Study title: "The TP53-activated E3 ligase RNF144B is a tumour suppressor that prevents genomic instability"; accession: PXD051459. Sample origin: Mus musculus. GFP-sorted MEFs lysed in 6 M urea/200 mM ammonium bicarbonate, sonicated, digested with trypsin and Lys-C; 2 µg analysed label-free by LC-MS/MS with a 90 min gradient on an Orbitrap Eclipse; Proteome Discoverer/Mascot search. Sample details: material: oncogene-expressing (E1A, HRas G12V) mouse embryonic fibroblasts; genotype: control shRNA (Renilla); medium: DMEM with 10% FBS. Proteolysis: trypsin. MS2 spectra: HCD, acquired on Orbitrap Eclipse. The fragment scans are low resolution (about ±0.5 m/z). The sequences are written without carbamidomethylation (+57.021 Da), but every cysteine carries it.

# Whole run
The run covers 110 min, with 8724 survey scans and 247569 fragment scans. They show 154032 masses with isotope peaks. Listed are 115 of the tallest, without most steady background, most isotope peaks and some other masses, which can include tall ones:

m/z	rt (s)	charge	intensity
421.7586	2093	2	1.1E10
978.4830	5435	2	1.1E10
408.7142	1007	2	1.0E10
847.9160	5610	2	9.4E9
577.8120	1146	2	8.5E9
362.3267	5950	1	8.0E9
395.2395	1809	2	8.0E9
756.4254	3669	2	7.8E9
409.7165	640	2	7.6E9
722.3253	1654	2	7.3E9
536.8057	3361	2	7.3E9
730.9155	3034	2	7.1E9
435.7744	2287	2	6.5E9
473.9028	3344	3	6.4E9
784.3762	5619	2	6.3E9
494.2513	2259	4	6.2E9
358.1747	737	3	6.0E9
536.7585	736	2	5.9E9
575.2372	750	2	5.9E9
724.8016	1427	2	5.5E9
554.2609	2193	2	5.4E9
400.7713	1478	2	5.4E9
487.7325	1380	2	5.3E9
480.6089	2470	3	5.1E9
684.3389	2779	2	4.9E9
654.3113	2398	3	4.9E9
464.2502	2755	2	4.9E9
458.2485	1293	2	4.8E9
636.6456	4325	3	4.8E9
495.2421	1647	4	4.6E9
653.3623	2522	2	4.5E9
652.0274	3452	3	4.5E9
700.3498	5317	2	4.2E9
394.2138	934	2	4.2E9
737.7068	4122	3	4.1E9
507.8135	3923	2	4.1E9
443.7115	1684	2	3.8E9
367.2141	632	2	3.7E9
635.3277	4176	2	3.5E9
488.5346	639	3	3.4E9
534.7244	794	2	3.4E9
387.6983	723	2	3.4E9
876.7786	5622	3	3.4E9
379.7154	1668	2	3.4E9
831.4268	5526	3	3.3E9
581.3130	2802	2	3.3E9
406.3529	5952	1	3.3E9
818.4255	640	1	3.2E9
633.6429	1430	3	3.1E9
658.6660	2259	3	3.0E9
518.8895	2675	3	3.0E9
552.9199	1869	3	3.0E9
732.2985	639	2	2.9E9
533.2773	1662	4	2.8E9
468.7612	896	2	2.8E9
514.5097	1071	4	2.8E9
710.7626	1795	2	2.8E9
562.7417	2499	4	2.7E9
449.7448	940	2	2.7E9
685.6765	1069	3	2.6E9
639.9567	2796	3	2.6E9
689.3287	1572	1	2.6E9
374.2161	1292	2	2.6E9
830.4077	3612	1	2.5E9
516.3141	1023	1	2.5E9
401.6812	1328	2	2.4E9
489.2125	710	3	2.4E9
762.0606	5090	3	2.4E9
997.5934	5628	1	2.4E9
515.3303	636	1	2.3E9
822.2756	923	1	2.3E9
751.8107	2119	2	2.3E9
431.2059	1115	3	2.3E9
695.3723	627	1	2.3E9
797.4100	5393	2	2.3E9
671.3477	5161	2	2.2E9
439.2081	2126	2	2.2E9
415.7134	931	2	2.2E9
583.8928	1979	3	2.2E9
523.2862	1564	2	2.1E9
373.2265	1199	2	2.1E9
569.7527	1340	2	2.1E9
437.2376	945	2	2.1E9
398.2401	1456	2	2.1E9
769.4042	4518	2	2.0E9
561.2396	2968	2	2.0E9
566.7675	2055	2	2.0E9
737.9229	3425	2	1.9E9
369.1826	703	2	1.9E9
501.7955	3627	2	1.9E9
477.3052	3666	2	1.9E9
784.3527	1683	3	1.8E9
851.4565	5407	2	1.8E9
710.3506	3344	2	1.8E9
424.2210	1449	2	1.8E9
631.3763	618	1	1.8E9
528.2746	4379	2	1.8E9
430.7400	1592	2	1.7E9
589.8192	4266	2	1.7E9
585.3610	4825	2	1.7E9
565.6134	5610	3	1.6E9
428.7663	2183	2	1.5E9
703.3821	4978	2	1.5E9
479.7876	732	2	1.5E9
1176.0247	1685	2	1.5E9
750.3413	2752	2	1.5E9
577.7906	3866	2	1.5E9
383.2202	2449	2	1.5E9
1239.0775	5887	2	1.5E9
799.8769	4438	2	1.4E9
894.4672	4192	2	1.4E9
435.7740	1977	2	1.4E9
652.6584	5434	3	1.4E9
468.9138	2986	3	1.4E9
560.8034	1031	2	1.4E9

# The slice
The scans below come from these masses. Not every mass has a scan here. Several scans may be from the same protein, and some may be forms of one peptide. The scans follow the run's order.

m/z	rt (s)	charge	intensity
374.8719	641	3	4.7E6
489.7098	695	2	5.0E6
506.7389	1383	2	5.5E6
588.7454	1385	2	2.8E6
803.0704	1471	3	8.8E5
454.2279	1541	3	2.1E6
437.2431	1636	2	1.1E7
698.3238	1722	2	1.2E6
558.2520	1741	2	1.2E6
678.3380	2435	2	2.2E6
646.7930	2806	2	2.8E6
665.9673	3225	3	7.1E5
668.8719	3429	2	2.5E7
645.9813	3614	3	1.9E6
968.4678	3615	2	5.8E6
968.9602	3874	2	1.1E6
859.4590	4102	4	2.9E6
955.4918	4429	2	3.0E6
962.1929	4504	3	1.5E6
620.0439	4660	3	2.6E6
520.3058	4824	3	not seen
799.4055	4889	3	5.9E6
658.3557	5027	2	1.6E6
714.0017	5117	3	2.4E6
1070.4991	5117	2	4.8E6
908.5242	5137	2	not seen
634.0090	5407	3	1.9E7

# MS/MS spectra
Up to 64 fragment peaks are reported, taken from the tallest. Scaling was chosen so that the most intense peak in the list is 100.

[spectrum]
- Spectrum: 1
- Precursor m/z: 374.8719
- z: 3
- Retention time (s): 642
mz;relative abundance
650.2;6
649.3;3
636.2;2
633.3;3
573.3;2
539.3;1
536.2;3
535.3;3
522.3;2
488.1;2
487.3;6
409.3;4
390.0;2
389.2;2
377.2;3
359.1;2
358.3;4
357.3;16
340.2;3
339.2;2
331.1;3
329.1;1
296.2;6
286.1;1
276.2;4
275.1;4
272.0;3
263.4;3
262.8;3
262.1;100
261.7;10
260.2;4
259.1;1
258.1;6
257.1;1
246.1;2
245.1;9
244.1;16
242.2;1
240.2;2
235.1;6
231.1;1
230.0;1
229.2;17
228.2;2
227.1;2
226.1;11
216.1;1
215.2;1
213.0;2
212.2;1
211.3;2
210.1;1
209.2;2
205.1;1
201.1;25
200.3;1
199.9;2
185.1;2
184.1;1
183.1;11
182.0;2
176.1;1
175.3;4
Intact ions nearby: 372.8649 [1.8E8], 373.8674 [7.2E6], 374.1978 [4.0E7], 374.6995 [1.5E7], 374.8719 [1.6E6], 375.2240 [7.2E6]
Identified fragments: b2-H2O at 183.1, b2 at 201.1, b4²⁺ at 226.1, y2-H2O or y4²⁺ at 244.1, y2 at 262.1
First choice: SLHLVSSHSR 98%

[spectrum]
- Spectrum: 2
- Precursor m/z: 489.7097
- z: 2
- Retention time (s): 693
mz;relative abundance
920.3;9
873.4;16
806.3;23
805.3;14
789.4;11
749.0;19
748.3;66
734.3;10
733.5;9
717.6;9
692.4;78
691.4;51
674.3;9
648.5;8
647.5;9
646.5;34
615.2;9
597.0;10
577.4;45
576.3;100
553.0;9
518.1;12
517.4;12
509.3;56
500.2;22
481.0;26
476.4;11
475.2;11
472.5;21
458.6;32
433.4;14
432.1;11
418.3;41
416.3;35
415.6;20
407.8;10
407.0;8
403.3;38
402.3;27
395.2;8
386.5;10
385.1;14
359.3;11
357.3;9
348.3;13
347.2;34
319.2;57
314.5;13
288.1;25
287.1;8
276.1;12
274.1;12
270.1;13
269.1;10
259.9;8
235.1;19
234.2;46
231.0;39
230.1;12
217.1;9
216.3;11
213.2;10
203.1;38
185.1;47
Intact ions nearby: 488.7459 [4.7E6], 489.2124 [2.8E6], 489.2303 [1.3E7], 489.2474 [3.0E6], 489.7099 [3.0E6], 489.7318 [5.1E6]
Identified fragments: a2 at 203.1, b2-H2O at 213.2, b2 at 231.0, b3-H2O at 270.1, b3 at 288.1, y3 at 319.2, b4-H2O at 385.1, b4 at 403.3, y4 at 418.3, prec-H2O²⁺ at 481.0, y6 at 576.3, y6 iso1 at 577.4, y7-NH3 at 674.3, y7 at 691.4, y8 at 748.3
First choice: DDGDSAVGSR 99%

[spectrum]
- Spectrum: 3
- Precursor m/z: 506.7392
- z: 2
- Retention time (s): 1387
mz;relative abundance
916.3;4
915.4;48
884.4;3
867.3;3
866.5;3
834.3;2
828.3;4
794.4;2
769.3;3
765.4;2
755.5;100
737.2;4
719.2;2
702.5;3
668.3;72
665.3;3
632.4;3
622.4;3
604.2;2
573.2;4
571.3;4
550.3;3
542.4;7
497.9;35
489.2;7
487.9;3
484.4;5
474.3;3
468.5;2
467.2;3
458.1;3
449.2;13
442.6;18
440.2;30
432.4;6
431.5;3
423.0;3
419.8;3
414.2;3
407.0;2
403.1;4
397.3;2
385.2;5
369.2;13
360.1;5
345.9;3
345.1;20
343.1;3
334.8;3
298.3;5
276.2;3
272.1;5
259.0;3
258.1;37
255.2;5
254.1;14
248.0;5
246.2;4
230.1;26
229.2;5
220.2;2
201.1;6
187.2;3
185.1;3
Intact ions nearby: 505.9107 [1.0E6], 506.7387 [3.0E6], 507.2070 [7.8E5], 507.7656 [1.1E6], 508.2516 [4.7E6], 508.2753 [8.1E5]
Identified fragments: a2 at 230.1, y2-H2O at 254.1, b2 at 258.1, y2 at 272.1, y3 at 343.1, b3 at 345.1, y7-H2O²⁺ at 369.2, a4 at 414.2, y4 at 440.2, y8-H2O²⁺ at 449.2, prec-H2O²⁺ at 497.9, y5 at 571.3, b5 at 573.2, y6 at 668.3, y7 at 755.5, y8 at 915.4, y8 iso1 at 916.3
First choice: PCSPMPAPR 99%

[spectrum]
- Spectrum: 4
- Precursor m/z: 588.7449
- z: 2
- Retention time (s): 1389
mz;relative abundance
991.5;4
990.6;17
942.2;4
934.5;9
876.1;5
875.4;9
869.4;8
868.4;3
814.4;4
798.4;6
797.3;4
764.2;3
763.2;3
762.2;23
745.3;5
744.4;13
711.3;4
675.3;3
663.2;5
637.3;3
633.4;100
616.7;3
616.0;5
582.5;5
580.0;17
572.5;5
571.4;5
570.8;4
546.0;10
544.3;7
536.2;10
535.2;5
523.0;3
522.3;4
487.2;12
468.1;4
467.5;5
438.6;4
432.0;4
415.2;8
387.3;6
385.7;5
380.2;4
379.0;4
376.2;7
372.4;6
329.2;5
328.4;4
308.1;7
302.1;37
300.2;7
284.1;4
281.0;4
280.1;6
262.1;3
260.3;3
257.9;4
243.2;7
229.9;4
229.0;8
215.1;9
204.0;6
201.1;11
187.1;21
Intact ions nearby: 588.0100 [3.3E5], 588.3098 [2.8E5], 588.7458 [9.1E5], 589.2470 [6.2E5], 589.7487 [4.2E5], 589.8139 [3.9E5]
Identified fragments: b2 at 187.1, y2 at 262.1, b3-H2O at 284.1, b3 at 302.1, y3 at 376.2, a4 at 387.3, b4 at 415.2, y4 at 536.2, b5 at 544.3, prec-H2O²⁺ at 580.0, y5 at 633.4, y6-H2O at 744.4, y6 at 762.2, y6 iso1 at 763.2, y7 at 875.4, y8 at 990.6, y8 iso1 at 991.5
First choice: DADLEPCNDK 99%

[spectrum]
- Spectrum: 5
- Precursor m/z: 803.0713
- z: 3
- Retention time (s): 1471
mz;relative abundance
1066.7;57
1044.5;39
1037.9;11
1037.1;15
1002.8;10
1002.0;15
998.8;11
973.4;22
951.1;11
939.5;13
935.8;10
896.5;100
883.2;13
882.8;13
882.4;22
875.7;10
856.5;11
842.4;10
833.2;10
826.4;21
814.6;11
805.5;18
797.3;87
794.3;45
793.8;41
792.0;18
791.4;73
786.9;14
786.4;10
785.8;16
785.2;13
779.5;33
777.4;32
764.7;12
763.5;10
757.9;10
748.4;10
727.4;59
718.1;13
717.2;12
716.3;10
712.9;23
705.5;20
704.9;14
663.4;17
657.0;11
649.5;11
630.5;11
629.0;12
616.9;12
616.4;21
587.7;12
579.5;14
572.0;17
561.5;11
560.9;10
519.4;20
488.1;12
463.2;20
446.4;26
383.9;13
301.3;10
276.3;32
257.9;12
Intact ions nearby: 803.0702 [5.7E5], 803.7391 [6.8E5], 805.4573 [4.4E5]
Identified fragments: y2 at 276.3, y5 at 519.4, y6 at 616.4, b13²⁺ at 727.4, b7-NH3 at 779.5, b14²⁺ at 791.4, prec-H2O³⁺ at 797.3, y8 at 826.4, b16²⁺ at 896.5, b20²⁺ at 1066.7
First choice: RGREPLSEASNQQQPLPGGEEK 90%

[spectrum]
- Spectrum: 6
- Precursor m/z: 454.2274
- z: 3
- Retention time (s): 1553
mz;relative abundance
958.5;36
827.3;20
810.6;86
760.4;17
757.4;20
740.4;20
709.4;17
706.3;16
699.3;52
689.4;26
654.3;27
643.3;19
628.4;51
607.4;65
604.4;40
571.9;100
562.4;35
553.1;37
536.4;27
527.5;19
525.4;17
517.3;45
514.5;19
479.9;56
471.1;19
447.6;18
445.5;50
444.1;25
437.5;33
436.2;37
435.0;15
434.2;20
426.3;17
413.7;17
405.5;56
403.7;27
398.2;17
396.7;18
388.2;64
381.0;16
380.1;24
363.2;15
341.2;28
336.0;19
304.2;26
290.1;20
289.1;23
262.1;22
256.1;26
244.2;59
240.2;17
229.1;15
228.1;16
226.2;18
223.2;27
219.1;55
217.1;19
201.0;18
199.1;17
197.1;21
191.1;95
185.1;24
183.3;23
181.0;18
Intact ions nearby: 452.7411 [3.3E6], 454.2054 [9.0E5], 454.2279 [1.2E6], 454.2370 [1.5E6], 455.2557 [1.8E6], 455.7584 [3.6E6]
Identified fragments: a2 at 191.1, b2 at 219.1, y2 at 262.1, y3 at 363.2, y4 at 434.2, y8²⁺ at 479.9, y9²⁺ at 536.4, y5 at 562.4, y10²⁺ at 571.9, y11²⁺ at 607.4, y6 at 699.3, y7 at 827.3, y8 at 958.5
First choice: FAALMQHQATDK 99%

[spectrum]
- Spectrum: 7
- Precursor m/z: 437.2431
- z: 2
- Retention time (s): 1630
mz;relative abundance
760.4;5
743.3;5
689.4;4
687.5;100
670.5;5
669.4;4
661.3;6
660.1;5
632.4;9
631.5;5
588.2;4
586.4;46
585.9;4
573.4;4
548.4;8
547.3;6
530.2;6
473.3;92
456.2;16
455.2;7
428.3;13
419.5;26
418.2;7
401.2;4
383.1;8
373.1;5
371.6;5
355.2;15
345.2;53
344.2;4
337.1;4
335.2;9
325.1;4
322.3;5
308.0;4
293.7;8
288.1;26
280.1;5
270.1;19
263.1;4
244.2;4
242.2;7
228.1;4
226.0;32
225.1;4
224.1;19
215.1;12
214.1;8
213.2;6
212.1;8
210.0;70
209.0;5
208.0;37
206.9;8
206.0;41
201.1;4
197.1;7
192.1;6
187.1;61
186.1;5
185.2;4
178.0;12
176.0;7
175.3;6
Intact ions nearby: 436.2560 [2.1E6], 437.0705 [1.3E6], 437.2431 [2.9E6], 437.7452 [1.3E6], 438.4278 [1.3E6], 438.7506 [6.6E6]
Identified fragments: y1 at 175.3, b2 at 187.1, b3-H2O or y2-H2O at 270.1, b3 at 288.1, y6-H2O²⁺ at 335.2, y3 at 345.2, b4-H2O at 383.1, b4 at 401.2, prec-H2O²⁺ at 428.3, y4-NH3 at 456.2, y4 at 473.3, y5 at 586.4, y6-H2O at 669.4, y6 at 687.5
First choice: GETLQGLR 99%

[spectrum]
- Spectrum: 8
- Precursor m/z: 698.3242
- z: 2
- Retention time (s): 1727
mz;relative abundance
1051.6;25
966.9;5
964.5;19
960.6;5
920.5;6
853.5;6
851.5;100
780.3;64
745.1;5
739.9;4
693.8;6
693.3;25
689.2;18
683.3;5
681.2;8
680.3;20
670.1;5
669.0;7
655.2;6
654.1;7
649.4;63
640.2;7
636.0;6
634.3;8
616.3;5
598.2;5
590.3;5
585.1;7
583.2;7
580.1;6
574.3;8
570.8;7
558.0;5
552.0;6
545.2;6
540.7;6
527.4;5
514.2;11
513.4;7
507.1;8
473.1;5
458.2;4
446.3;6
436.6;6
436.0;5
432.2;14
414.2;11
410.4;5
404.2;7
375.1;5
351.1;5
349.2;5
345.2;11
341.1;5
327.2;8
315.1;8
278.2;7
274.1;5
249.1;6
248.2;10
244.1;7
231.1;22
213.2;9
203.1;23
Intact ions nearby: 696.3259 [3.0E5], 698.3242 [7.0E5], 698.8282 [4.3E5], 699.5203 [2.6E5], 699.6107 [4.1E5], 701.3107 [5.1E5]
Identified fragments: a2 at 203.1, b2-H2O at 213.2, b2 at 231.1, y2 at 278.2, b3-H2O at 327.2, b3 at 345.2, y3 at 349.2, a4 at 404.2, b4-H2O at 414.2, b4 at 432.2, b5 at 545.2, y12-H2O²⁺ at 574.3, b6-H2O at 598.2, b6 at 616.3, prec-H2O²⁺ at 689.2, y7 at 693.3, y8 at 780.3, y9 at 851.5, b10 at 960.6, y10 at 964.5, y11 at 1051.6
First choice: TENSLASGEASAMK 99%

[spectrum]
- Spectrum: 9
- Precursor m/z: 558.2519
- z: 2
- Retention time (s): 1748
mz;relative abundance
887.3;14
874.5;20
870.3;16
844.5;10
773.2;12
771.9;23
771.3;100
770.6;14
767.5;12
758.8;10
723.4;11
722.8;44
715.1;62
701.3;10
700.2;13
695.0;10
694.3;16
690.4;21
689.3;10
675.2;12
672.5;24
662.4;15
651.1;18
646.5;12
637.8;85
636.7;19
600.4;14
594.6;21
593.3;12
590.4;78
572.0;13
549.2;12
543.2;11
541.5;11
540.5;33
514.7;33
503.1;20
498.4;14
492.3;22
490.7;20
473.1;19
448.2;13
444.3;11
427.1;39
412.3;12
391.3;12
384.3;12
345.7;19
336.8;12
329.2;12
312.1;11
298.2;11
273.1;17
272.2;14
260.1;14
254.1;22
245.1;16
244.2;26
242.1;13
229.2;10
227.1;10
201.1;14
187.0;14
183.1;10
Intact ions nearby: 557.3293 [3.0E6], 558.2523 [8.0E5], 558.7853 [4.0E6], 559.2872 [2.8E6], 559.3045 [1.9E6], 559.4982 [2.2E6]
Identified fragments: b2 at 183.1, y2-H2O at 254.1, y2 at 272.2, b3 at 312.1, y3 at 329.2, b4 at 427.1, y5 at 503.1, prec-H2O²⁺ at 549.2, y6 at 590.4, y7 at 689.3, b7 at 700.2, b9 at 844.5
First choice: [Gln->pyro-Glu]-QAEDVSSSGPR 99%

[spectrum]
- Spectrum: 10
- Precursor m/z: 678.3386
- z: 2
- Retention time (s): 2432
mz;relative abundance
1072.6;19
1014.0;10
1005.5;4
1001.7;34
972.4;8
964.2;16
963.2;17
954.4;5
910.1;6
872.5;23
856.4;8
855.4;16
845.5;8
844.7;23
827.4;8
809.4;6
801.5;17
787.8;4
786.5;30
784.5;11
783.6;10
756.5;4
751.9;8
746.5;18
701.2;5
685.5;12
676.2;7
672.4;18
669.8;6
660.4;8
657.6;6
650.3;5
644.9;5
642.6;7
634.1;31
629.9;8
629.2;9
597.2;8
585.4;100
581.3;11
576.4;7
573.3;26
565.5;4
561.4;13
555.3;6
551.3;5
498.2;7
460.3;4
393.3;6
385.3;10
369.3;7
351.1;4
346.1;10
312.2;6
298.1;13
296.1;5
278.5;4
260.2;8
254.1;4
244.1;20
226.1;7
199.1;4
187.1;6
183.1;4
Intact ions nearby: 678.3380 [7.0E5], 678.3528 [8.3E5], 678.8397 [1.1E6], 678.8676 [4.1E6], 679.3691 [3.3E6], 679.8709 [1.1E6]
Identified fragments: b2 at 187.1, y2 at 260.2, b6 at 555.3, y5 at 573.3, y11²⁺ at 585.4, y6 at 672.4, y7-H2O or b8 at 783.6, y7-NH3 at 784.5, y7 at 801.5, y8 at 872.5, y9 at 1001.7, y10 at 1072.6
First choice: GEPAEAEVPSEIK 99%

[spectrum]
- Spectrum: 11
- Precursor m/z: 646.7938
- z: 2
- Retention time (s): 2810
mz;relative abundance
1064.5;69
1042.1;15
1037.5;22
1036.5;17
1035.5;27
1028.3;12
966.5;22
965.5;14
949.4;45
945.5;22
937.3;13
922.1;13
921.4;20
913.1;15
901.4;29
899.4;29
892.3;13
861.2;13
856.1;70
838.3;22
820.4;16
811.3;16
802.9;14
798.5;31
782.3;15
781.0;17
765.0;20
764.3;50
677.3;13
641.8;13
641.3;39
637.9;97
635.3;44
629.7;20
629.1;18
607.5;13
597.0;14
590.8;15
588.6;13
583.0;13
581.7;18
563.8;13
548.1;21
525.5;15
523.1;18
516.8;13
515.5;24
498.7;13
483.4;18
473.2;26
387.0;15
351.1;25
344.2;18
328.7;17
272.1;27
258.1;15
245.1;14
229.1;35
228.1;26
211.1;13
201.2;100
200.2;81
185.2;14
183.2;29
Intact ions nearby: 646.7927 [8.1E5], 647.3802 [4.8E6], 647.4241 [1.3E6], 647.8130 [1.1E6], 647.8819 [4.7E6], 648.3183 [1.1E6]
Identified fragments: a2 at 201.2, b2-H2O at 211.1, b2 at 229.1, b3 at 344.2, y4 at 548.1, y5 at 635.3, prec-H2O²⁺ at 637.9, y6 at 764.3, y7 at 892.3, y8 at 949.4, y9 at 1064.5
First choice: DLDGQESMIER 99%

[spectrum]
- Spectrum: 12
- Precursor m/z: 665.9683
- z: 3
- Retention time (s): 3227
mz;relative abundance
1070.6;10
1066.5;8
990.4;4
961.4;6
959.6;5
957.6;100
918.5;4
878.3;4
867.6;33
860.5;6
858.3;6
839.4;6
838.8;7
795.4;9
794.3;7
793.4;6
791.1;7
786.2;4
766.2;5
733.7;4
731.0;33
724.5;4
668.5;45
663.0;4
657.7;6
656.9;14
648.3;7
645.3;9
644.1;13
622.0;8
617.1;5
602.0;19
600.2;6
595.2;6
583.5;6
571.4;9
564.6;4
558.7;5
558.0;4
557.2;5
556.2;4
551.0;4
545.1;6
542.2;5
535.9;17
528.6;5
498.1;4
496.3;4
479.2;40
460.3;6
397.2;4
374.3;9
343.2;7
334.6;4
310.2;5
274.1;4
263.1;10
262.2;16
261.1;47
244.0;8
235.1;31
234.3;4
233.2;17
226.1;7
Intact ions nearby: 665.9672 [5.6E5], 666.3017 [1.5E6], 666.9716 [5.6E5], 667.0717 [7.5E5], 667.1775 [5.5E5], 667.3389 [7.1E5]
Identified fragments: a2 at 235.1, y2 at 262.2, y5 at 571.4, y6 at 668.5, y13²⁺ at 731.0, y14²⁺ at 795.4, y16²⁺ at 867.6, y8 at 918.5
First choice: DFGSEPQMADHLPPPDSR 90%

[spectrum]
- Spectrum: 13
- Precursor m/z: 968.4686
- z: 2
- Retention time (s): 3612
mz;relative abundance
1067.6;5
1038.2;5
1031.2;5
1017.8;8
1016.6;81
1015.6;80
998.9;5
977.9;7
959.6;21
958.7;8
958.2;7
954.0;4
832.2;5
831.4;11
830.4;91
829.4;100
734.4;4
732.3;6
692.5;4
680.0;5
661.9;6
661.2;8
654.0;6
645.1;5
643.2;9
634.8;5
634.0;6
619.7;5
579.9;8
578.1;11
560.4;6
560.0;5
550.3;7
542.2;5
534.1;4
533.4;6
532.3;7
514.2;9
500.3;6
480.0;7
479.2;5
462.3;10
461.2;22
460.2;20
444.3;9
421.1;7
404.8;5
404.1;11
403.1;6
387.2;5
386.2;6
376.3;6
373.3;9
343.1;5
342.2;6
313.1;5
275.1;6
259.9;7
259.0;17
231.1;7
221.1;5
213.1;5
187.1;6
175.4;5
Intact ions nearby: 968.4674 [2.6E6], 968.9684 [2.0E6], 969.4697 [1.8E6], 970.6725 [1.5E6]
Identified fragments: a2 at 231.1, b2 at 259.0, y3 at 373.3, b3-H2O at 404.1, y4 at 444.3, b4-H2O at 461.2, b4 at 479.2, y5-NH3 at 514.2, a5 at 550.3, b5 at 578.1, b6-H2O at 661.2, y7 at 732.3, y8 at 829.4, y9 at 958.7, prec-H2O²⁺ at 959.6, y10 at 1015.6
First choice: EEYGVTELGEPSNSAVVR 99%

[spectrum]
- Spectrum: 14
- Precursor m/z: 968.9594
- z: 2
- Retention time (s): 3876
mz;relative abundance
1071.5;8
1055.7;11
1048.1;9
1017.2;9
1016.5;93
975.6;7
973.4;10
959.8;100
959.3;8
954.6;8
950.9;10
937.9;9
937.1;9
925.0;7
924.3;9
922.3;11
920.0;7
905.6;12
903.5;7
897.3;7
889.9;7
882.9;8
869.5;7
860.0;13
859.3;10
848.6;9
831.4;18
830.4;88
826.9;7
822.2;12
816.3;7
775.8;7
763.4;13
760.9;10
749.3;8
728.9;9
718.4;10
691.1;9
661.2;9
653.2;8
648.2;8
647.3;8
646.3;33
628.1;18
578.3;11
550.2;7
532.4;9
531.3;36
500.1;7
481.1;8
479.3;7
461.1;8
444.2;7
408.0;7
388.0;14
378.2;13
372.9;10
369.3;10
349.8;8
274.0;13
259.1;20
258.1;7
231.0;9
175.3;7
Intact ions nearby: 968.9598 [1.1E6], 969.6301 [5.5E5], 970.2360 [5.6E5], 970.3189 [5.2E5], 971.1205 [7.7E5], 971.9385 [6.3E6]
Compared with scan 13, the neutral mass is about 0.98 Da heavier. Shared peaks include scan 13's b2, b4, b5 and y4.
Identified fragments: y1 at 175.3, a2 at 231.0, b2 at 259.1, y2 at 274.0, y4 at 444.2, b4-H2O at 461.1, b4 at 479.3, y5 at 531.3, y5 iso1 at 532.4, a5 at 550.2, b5 at 578.3, y6 at 646.3, y6 iso1 at 647.3, b6-H2O at 661.2, y8 at 830.4, y8 iso1 at 831.4, b8-H2O at 903.5, y9 at 959.3, prec-H2O²⁺ at 959.8, y10 at 1016.5
First choice: EEYGVTELGEPSN[Deamidated]SAVVR 98%

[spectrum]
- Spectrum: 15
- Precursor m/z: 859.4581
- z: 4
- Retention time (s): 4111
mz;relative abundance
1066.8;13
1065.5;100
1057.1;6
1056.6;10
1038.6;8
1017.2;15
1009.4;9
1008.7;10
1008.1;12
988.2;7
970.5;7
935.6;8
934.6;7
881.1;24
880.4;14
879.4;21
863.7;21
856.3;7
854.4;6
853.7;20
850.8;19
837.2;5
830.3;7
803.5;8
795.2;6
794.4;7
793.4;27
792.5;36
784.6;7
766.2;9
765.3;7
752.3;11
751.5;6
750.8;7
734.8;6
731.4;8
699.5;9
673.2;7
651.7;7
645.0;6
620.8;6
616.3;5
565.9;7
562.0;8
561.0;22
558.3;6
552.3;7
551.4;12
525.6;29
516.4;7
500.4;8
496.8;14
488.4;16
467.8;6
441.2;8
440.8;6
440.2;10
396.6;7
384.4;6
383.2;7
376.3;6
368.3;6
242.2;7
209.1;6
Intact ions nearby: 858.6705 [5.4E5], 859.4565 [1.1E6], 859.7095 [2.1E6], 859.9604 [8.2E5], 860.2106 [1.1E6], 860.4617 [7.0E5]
Identified fragments: b2 at 209.1, b8²⁺ at 376.3, b4 at 383.2, b9²⁺ at 440.2, b10²⁺ at 496.8, b11²⁺ at 525.6, b6 at 551.4, b12²⁺ at 561.0, y7 at 792.5, y8 at 863.7, b9 at 879.4, b9 iso1 at 880.4, y19²⁺ at 881.1, y9 at 934.6, y21²⁺ at 988.2, y23²⁺ at 1065.5
First choice: AHSSPASLQLGAVSPGTLTASGVVSGPAAAPAAQHLR 99%

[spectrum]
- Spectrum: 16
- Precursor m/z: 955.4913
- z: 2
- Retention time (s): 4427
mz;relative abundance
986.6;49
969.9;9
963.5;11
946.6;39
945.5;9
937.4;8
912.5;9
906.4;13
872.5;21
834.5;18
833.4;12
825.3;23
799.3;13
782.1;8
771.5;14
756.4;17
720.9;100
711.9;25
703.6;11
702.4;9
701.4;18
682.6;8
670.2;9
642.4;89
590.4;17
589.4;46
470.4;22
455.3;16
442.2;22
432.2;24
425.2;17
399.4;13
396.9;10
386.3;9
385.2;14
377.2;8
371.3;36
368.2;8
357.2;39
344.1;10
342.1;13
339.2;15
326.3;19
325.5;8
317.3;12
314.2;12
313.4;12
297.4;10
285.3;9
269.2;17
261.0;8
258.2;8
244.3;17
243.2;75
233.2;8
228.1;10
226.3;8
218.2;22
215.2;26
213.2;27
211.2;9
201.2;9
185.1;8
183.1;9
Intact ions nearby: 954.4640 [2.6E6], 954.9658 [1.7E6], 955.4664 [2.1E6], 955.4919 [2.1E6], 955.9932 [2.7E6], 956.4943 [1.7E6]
Identified fragments: y2-NH3 at 201.2, a2 at 215.2, y2 at 218.2, b2 at 243.2, a3 at 314.2, y3 at 317.3, b3 at 342.1, a4 at 371.3, b4 at 399.4, y4 at 432.2, a5 at 442.2, b5 at 470.4, y6 at 642.4, y13²⁺ at 720.9, y14²⁺ at 756.4, y7 at 771.5, y16²⁺ at 834.5, y8 at 872.5, b9-H2O at 906.4, prec-H2O²⁺ at 946.6, y9 at 986.6
First choice: IEVGAPDLENTEPIDVAK 99%

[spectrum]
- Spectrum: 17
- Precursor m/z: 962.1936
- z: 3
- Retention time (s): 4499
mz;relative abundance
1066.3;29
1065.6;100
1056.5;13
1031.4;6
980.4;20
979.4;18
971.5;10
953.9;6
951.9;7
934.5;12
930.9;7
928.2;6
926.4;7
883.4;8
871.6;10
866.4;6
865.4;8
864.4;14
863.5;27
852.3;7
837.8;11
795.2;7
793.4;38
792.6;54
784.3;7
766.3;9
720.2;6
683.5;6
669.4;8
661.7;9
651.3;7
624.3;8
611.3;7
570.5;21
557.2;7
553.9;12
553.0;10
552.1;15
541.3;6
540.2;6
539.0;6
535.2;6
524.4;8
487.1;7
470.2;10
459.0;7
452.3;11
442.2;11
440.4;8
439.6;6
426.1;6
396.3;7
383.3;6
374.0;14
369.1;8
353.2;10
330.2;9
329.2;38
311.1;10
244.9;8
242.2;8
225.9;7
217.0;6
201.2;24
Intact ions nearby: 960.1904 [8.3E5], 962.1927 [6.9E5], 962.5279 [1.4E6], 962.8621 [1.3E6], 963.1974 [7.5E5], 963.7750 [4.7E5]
Against scan 15, the neutral mass is about 550.24 Da lighter. Shared peaks include scan 15's y7, y8, y9 and y23²⁺. Moved by the same mass: that scan's b9 to 329.2 (b3 here).
Identified fragments: b2 at 201.2, b3-H2O at 311.1, b3 at 329.2, b4 at 442.2, y11²⁺ at 552.1, y18³⁺ or b12-H2O²⁺ at 553.9, b6 at 570.5, y5 at 624.3, b7 at 669.4, b15-H2O²⁺ at 683.5, y7 at 792.6, y8 at 863.5, y8 iso1 at 864.4, y9 at 934.5, y23²⁺ at 1065.6
First choice: SLQLGAVSPGTLTASGVVSGPAAAPAAQHLR 90%

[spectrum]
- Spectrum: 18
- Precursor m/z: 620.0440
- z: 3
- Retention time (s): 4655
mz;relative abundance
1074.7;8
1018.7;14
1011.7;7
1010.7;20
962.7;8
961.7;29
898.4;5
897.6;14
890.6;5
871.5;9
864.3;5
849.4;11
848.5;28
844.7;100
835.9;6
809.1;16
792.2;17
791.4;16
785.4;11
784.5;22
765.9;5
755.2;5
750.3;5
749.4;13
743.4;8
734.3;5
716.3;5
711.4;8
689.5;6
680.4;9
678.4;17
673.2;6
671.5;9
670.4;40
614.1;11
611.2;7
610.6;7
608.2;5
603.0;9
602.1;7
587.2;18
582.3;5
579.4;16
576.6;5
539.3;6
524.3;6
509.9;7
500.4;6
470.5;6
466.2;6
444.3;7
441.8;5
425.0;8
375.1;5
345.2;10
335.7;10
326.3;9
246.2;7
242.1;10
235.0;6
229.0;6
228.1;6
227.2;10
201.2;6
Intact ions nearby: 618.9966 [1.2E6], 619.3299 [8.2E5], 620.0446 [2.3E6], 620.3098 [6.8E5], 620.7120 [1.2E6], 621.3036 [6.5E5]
Identified fragments: b3 at 242.1, y2 at 246.2, y6²⁺ at 335.7, y3 at 345.2, b9²⁺ at 425.0, y4 at 444.3, y11-H2O²⁺ at 603.0, prec-H2O³⁺ at 614.1, y6 at 670.4, y6 iso1 at 671.5, y12²⁺ at 680.4, b8 at 749.4, b8 iso1 at 750.3, y7 at 784.5, y7 iso1 at 785.4, y15²⁺ at 809.1, y16²⁺ at 844.7, b9 at 848.5, b9 iso1 at 849.4, y8 at 897.6, y8 iso1 at 898.4, b10 at 961.7, b10 iso1 at 962.7, y9 at 1010.7, y9 iso1 at 1011.7, b11 at 1074.7
First choice: AVASVAHLVILNPEVVVK 99%

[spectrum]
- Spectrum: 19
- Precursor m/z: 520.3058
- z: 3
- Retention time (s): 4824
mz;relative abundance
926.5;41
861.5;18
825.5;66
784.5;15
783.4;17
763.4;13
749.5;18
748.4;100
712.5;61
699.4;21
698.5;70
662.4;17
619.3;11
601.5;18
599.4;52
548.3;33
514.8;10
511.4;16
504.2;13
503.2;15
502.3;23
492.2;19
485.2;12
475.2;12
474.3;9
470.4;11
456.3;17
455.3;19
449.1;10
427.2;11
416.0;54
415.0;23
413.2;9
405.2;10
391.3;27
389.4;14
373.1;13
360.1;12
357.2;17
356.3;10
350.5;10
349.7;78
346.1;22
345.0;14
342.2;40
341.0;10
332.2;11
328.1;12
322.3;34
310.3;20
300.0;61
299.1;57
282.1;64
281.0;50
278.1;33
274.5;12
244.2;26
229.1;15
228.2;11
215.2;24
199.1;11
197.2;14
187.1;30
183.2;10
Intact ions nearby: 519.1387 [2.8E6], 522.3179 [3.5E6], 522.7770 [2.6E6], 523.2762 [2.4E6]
Identified fragments: y2 at 244.2, b6²⁺ at 310.3, b3 at 322.3, y3 at 357.2, y4 at 470.4, y5 at 601.5, b6 or y11²⁺ at 619.3, y6 at 698.5, y6 iso1 at 699.4, b7 at 748.4, b7 iso1 at 749.5, b8 at 861.5
First choice: AIHPSLEIPMLIPK 99%

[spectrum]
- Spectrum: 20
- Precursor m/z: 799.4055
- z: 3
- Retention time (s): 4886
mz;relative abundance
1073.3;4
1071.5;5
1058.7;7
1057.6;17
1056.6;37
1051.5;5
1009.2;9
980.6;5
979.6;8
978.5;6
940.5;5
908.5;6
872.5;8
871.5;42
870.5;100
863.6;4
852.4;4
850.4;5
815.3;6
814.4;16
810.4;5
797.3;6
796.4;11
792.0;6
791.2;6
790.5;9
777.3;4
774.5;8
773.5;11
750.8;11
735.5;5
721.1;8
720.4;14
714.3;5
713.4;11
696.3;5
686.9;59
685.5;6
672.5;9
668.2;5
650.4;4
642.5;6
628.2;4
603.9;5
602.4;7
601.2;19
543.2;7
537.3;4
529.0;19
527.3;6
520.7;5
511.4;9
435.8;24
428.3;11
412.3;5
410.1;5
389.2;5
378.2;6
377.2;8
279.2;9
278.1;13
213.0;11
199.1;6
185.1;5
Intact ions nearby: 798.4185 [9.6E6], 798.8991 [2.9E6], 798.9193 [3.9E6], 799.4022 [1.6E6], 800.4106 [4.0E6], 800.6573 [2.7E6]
Identified fragments: b2 at 185.1, y3 at 389.2, y8²⁺ at 435.8, y9²⁺ at 529.0, b5 at 543.2, y5 at 601.2, y5 iso1 at 602.4, y6 at 672.5, b7 at 713.4, b7 iso1 at 714.3, y7 at 773.5, y14²⁺ at 792.0, b8-H2O at 796.4, b8-H2O iso1 at 797.3, b8 at 814.4, b8 iso1 at 815.3, y8-H2O at 852.4, y8 at 870.5, y8 iso1 at 871.5, y9 at 1056.6, y9 iso1 at 1057.6
First choice: ALTQEVATPDSQVWPTAPDITR 99%

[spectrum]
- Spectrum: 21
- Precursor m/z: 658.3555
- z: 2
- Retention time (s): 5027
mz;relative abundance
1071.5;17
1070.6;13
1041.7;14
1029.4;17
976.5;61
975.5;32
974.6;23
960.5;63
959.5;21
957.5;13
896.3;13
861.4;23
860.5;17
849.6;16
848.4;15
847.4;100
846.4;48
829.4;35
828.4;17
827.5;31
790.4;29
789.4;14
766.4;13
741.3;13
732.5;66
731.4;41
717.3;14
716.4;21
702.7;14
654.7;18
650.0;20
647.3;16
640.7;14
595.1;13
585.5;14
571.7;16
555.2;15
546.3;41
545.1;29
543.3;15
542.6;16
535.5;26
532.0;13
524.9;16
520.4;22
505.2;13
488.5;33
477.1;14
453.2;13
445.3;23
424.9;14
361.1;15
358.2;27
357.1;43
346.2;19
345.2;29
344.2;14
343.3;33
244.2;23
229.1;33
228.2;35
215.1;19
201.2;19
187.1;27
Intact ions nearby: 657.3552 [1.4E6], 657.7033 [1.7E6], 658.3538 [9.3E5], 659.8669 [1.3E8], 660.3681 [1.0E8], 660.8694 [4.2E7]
Identified fragments: a2 at 201.2, y3 at 345.2, b3 at 357.1, b4-NH3 at 453.2, y6 at 731.4, y7-NH3 at 829.4, y7 at 846.4, y8 at 959.5, y9-NH3 at 1070.6
First choice: LDQLDWTVGLR 98%

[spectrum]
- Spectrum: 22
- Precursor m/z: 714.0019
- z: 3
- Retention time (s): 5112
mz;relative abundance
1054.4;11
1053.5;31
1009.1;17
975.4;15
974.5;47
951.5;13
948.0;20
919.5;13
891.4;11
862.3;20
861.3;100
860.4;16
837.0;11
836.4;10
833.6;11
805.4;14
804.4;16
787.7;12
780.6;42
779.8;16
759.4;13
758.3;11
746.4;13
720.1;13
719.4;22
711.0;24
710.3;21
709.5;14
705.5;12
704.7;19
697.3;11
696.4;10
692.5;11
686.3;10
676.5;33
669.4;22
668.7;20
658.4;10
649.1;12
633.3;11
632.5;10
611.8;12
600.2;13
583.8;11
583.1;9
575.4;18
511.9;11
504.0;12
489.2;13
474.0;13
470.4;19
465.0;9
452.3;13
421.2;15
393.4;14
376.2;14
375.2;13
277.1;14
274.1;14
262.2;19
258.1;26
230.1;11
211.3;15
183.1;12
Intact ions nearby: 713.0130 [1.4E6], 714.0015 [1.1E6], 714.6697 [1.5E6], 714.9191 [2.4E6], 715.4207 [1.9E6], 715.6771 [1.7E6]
Identified fragments: y2 at 262.2, b3-H2O at 274.1, y3 at 375.2, b4 at 421.2, y5 at 575.4, b10²⁺ at 583.8, y6-H2O at 658.4, b12²⁺ at 668.7, y6 at 676.5, y7 at 804.4, y15²⁺ at 860.4, y8 at 861.3, y8 iso1 at 862.3, y9 at 974.5, y9 iso1 at 975.4, b9 at 1053.5, b9 iso1 at 1054.4
First choice: GSFEPCPDYILGQTAEIDK 99%

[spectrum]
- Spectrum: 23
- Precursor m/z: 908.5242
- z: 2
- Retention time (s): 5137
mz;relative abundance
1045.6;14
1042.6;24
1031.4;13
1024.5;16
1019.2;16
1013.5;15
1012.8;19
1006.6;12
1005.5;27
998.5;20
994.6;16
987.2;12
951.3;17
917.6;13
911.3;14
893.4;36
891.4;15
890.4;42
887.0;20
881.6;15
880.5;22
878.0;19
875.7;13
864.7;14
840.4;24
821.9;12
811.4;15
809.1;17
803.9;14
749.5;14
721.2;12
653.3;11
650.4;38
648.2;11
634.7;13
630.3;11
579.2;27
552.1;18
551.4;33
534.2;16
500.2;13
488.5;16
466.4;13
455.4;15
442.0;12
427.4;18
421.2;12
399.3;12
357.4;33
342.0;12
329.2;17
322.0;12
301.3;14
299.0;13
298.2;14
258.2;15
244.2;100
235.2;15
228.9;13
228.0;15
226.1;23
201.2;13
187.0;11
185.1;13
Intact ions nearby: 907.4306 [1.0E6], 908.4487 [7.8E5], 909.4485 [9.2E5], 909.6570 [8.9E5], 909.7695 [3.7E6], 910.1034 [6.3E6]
Compared with scan 19, this peptide measures about 257.14 Da heavier. The peaks in common include scan 19's y2 and y3. Moved by the same mass: that scan's b7 to 1005.5 (b10 here).
Identified fragments: y2-H2O at 226.1, y2 at 244.2, b3 at 258.2, a4 at 301.3, b4 at 329.2, y3 at 357.4, a6 at 551.4, y7 at 811.4, b10 at 1005.5, b10 iso1 at 1006.6
First choice: SVAAIHPSLEIPMLIPK 98%

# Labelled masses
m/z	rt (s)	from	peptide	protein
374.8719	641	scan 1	SLHLVSSHSR	Tbcd
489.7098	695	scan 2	DDGDSAVGSR	Edc4
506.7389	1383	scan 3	PCSPMPAPR	Anln
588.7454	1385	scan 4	DADLEPCNDK	Bclaf3
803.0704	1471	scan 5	RGREPLSEASNQQQPLPGGEEK	Anln
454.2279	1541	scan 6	FAALMQHQATDK	Dbr1
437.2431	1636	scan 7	GETLQGLR	Eif2b1
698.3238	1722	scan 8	TENSLASGEASAMK	Sart3
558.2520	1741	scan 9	[Gln->pyro-Glu]-QAEDVSSSGPR	Fkbp15
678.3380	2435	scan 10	GEPAEAEVPSEIK	Fkbp15
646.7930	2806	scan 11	DLDGQESMIER	Usp16
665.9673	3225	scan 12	DFGSEPQMADHLPPPDSR	Ylpm1
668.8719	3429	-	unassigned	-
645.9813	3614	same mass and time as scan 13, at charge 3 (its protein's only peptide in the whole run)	EEYGVTELGEPSNSAVVR	Ifitm2 (rests on one peptide)
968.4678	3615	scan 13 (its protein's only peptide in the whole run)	EEYGVTELGEPSNSAVVR	Ifitm2 (rests on one peptide)
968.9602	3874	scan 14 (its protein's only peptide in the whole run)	EEYGVTELGEPSN[Deamidated]SAVVR	Ifitm2 (rests on one peptide)
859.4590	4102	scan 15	AHSSPASLQLGAVSPGTLTASGVVSGPAAAPAAQHLR	Yap1
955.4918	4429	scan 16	IEVGAPDLENTEPIDVAK	Anln
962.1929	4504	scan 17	SLQLGAVSPGTLTASGVVSGPAAAPAAQHLR	Yap1
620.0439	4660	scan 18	AVASVAHLVILNPEVVVK	Gemin4
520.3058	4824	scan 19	AIHPSLEIPMLIPK	Prpsap2
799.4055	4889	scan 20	ALTQEVATPDSQVWPTAPDITR	Edc4
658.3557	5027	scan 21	LDQLDWTVGLR	Gemin4
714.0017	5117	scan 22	GSFEPCPDYILGQTAEIDK	Lrrfip1
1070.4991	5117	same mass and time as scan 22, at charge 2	GSFEPCPDYILGQTAEIDK	Lrrfip1
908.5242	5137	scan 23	SVAAIHPSLEIPMLIPK	Prpsap2
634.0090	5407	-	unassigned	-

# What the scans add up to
- Scans 2 and 20: 2 peptides of Enhancer of mRNA-decapping protein 4 (Edc4, Q3UJB9). These scans cover residues 819-840 and 933-942 of its 1406 residues.
- Scans 3, 5 and 16: 3 peptides of Anillin (Anln, Q8K298). These scans cover residues 39-60 and 76-102 of its 1121 residues.
- Scans 9 and 10: 2 peptides of FK506-binding protein 15 (Fkbp15, Q6P9Q6). These scans cover residues 1003-1015 and 1120-1130 of its 1216 residues.
- Scans 15 and 17: 2 peptides of Transcriptional coactivator YAP1 (Yap1, P46938). These scans cover residues 110-146 of its 488 residues.
- Scans 18 and 21: 2 peptides of Gem (Nuclear organelle) associated protein 4 (Gemin4, Q6P6L6). These scans cover residues 545-562 and 763-773 of its 1058 residues.
- Scans 19 and 23: 2 peptides of Phosphoribosyl pyrophosphate synthase-associated protein 2 (Prpsap2, Q8R574). These scans cover residues 233-249 of its 369 residues.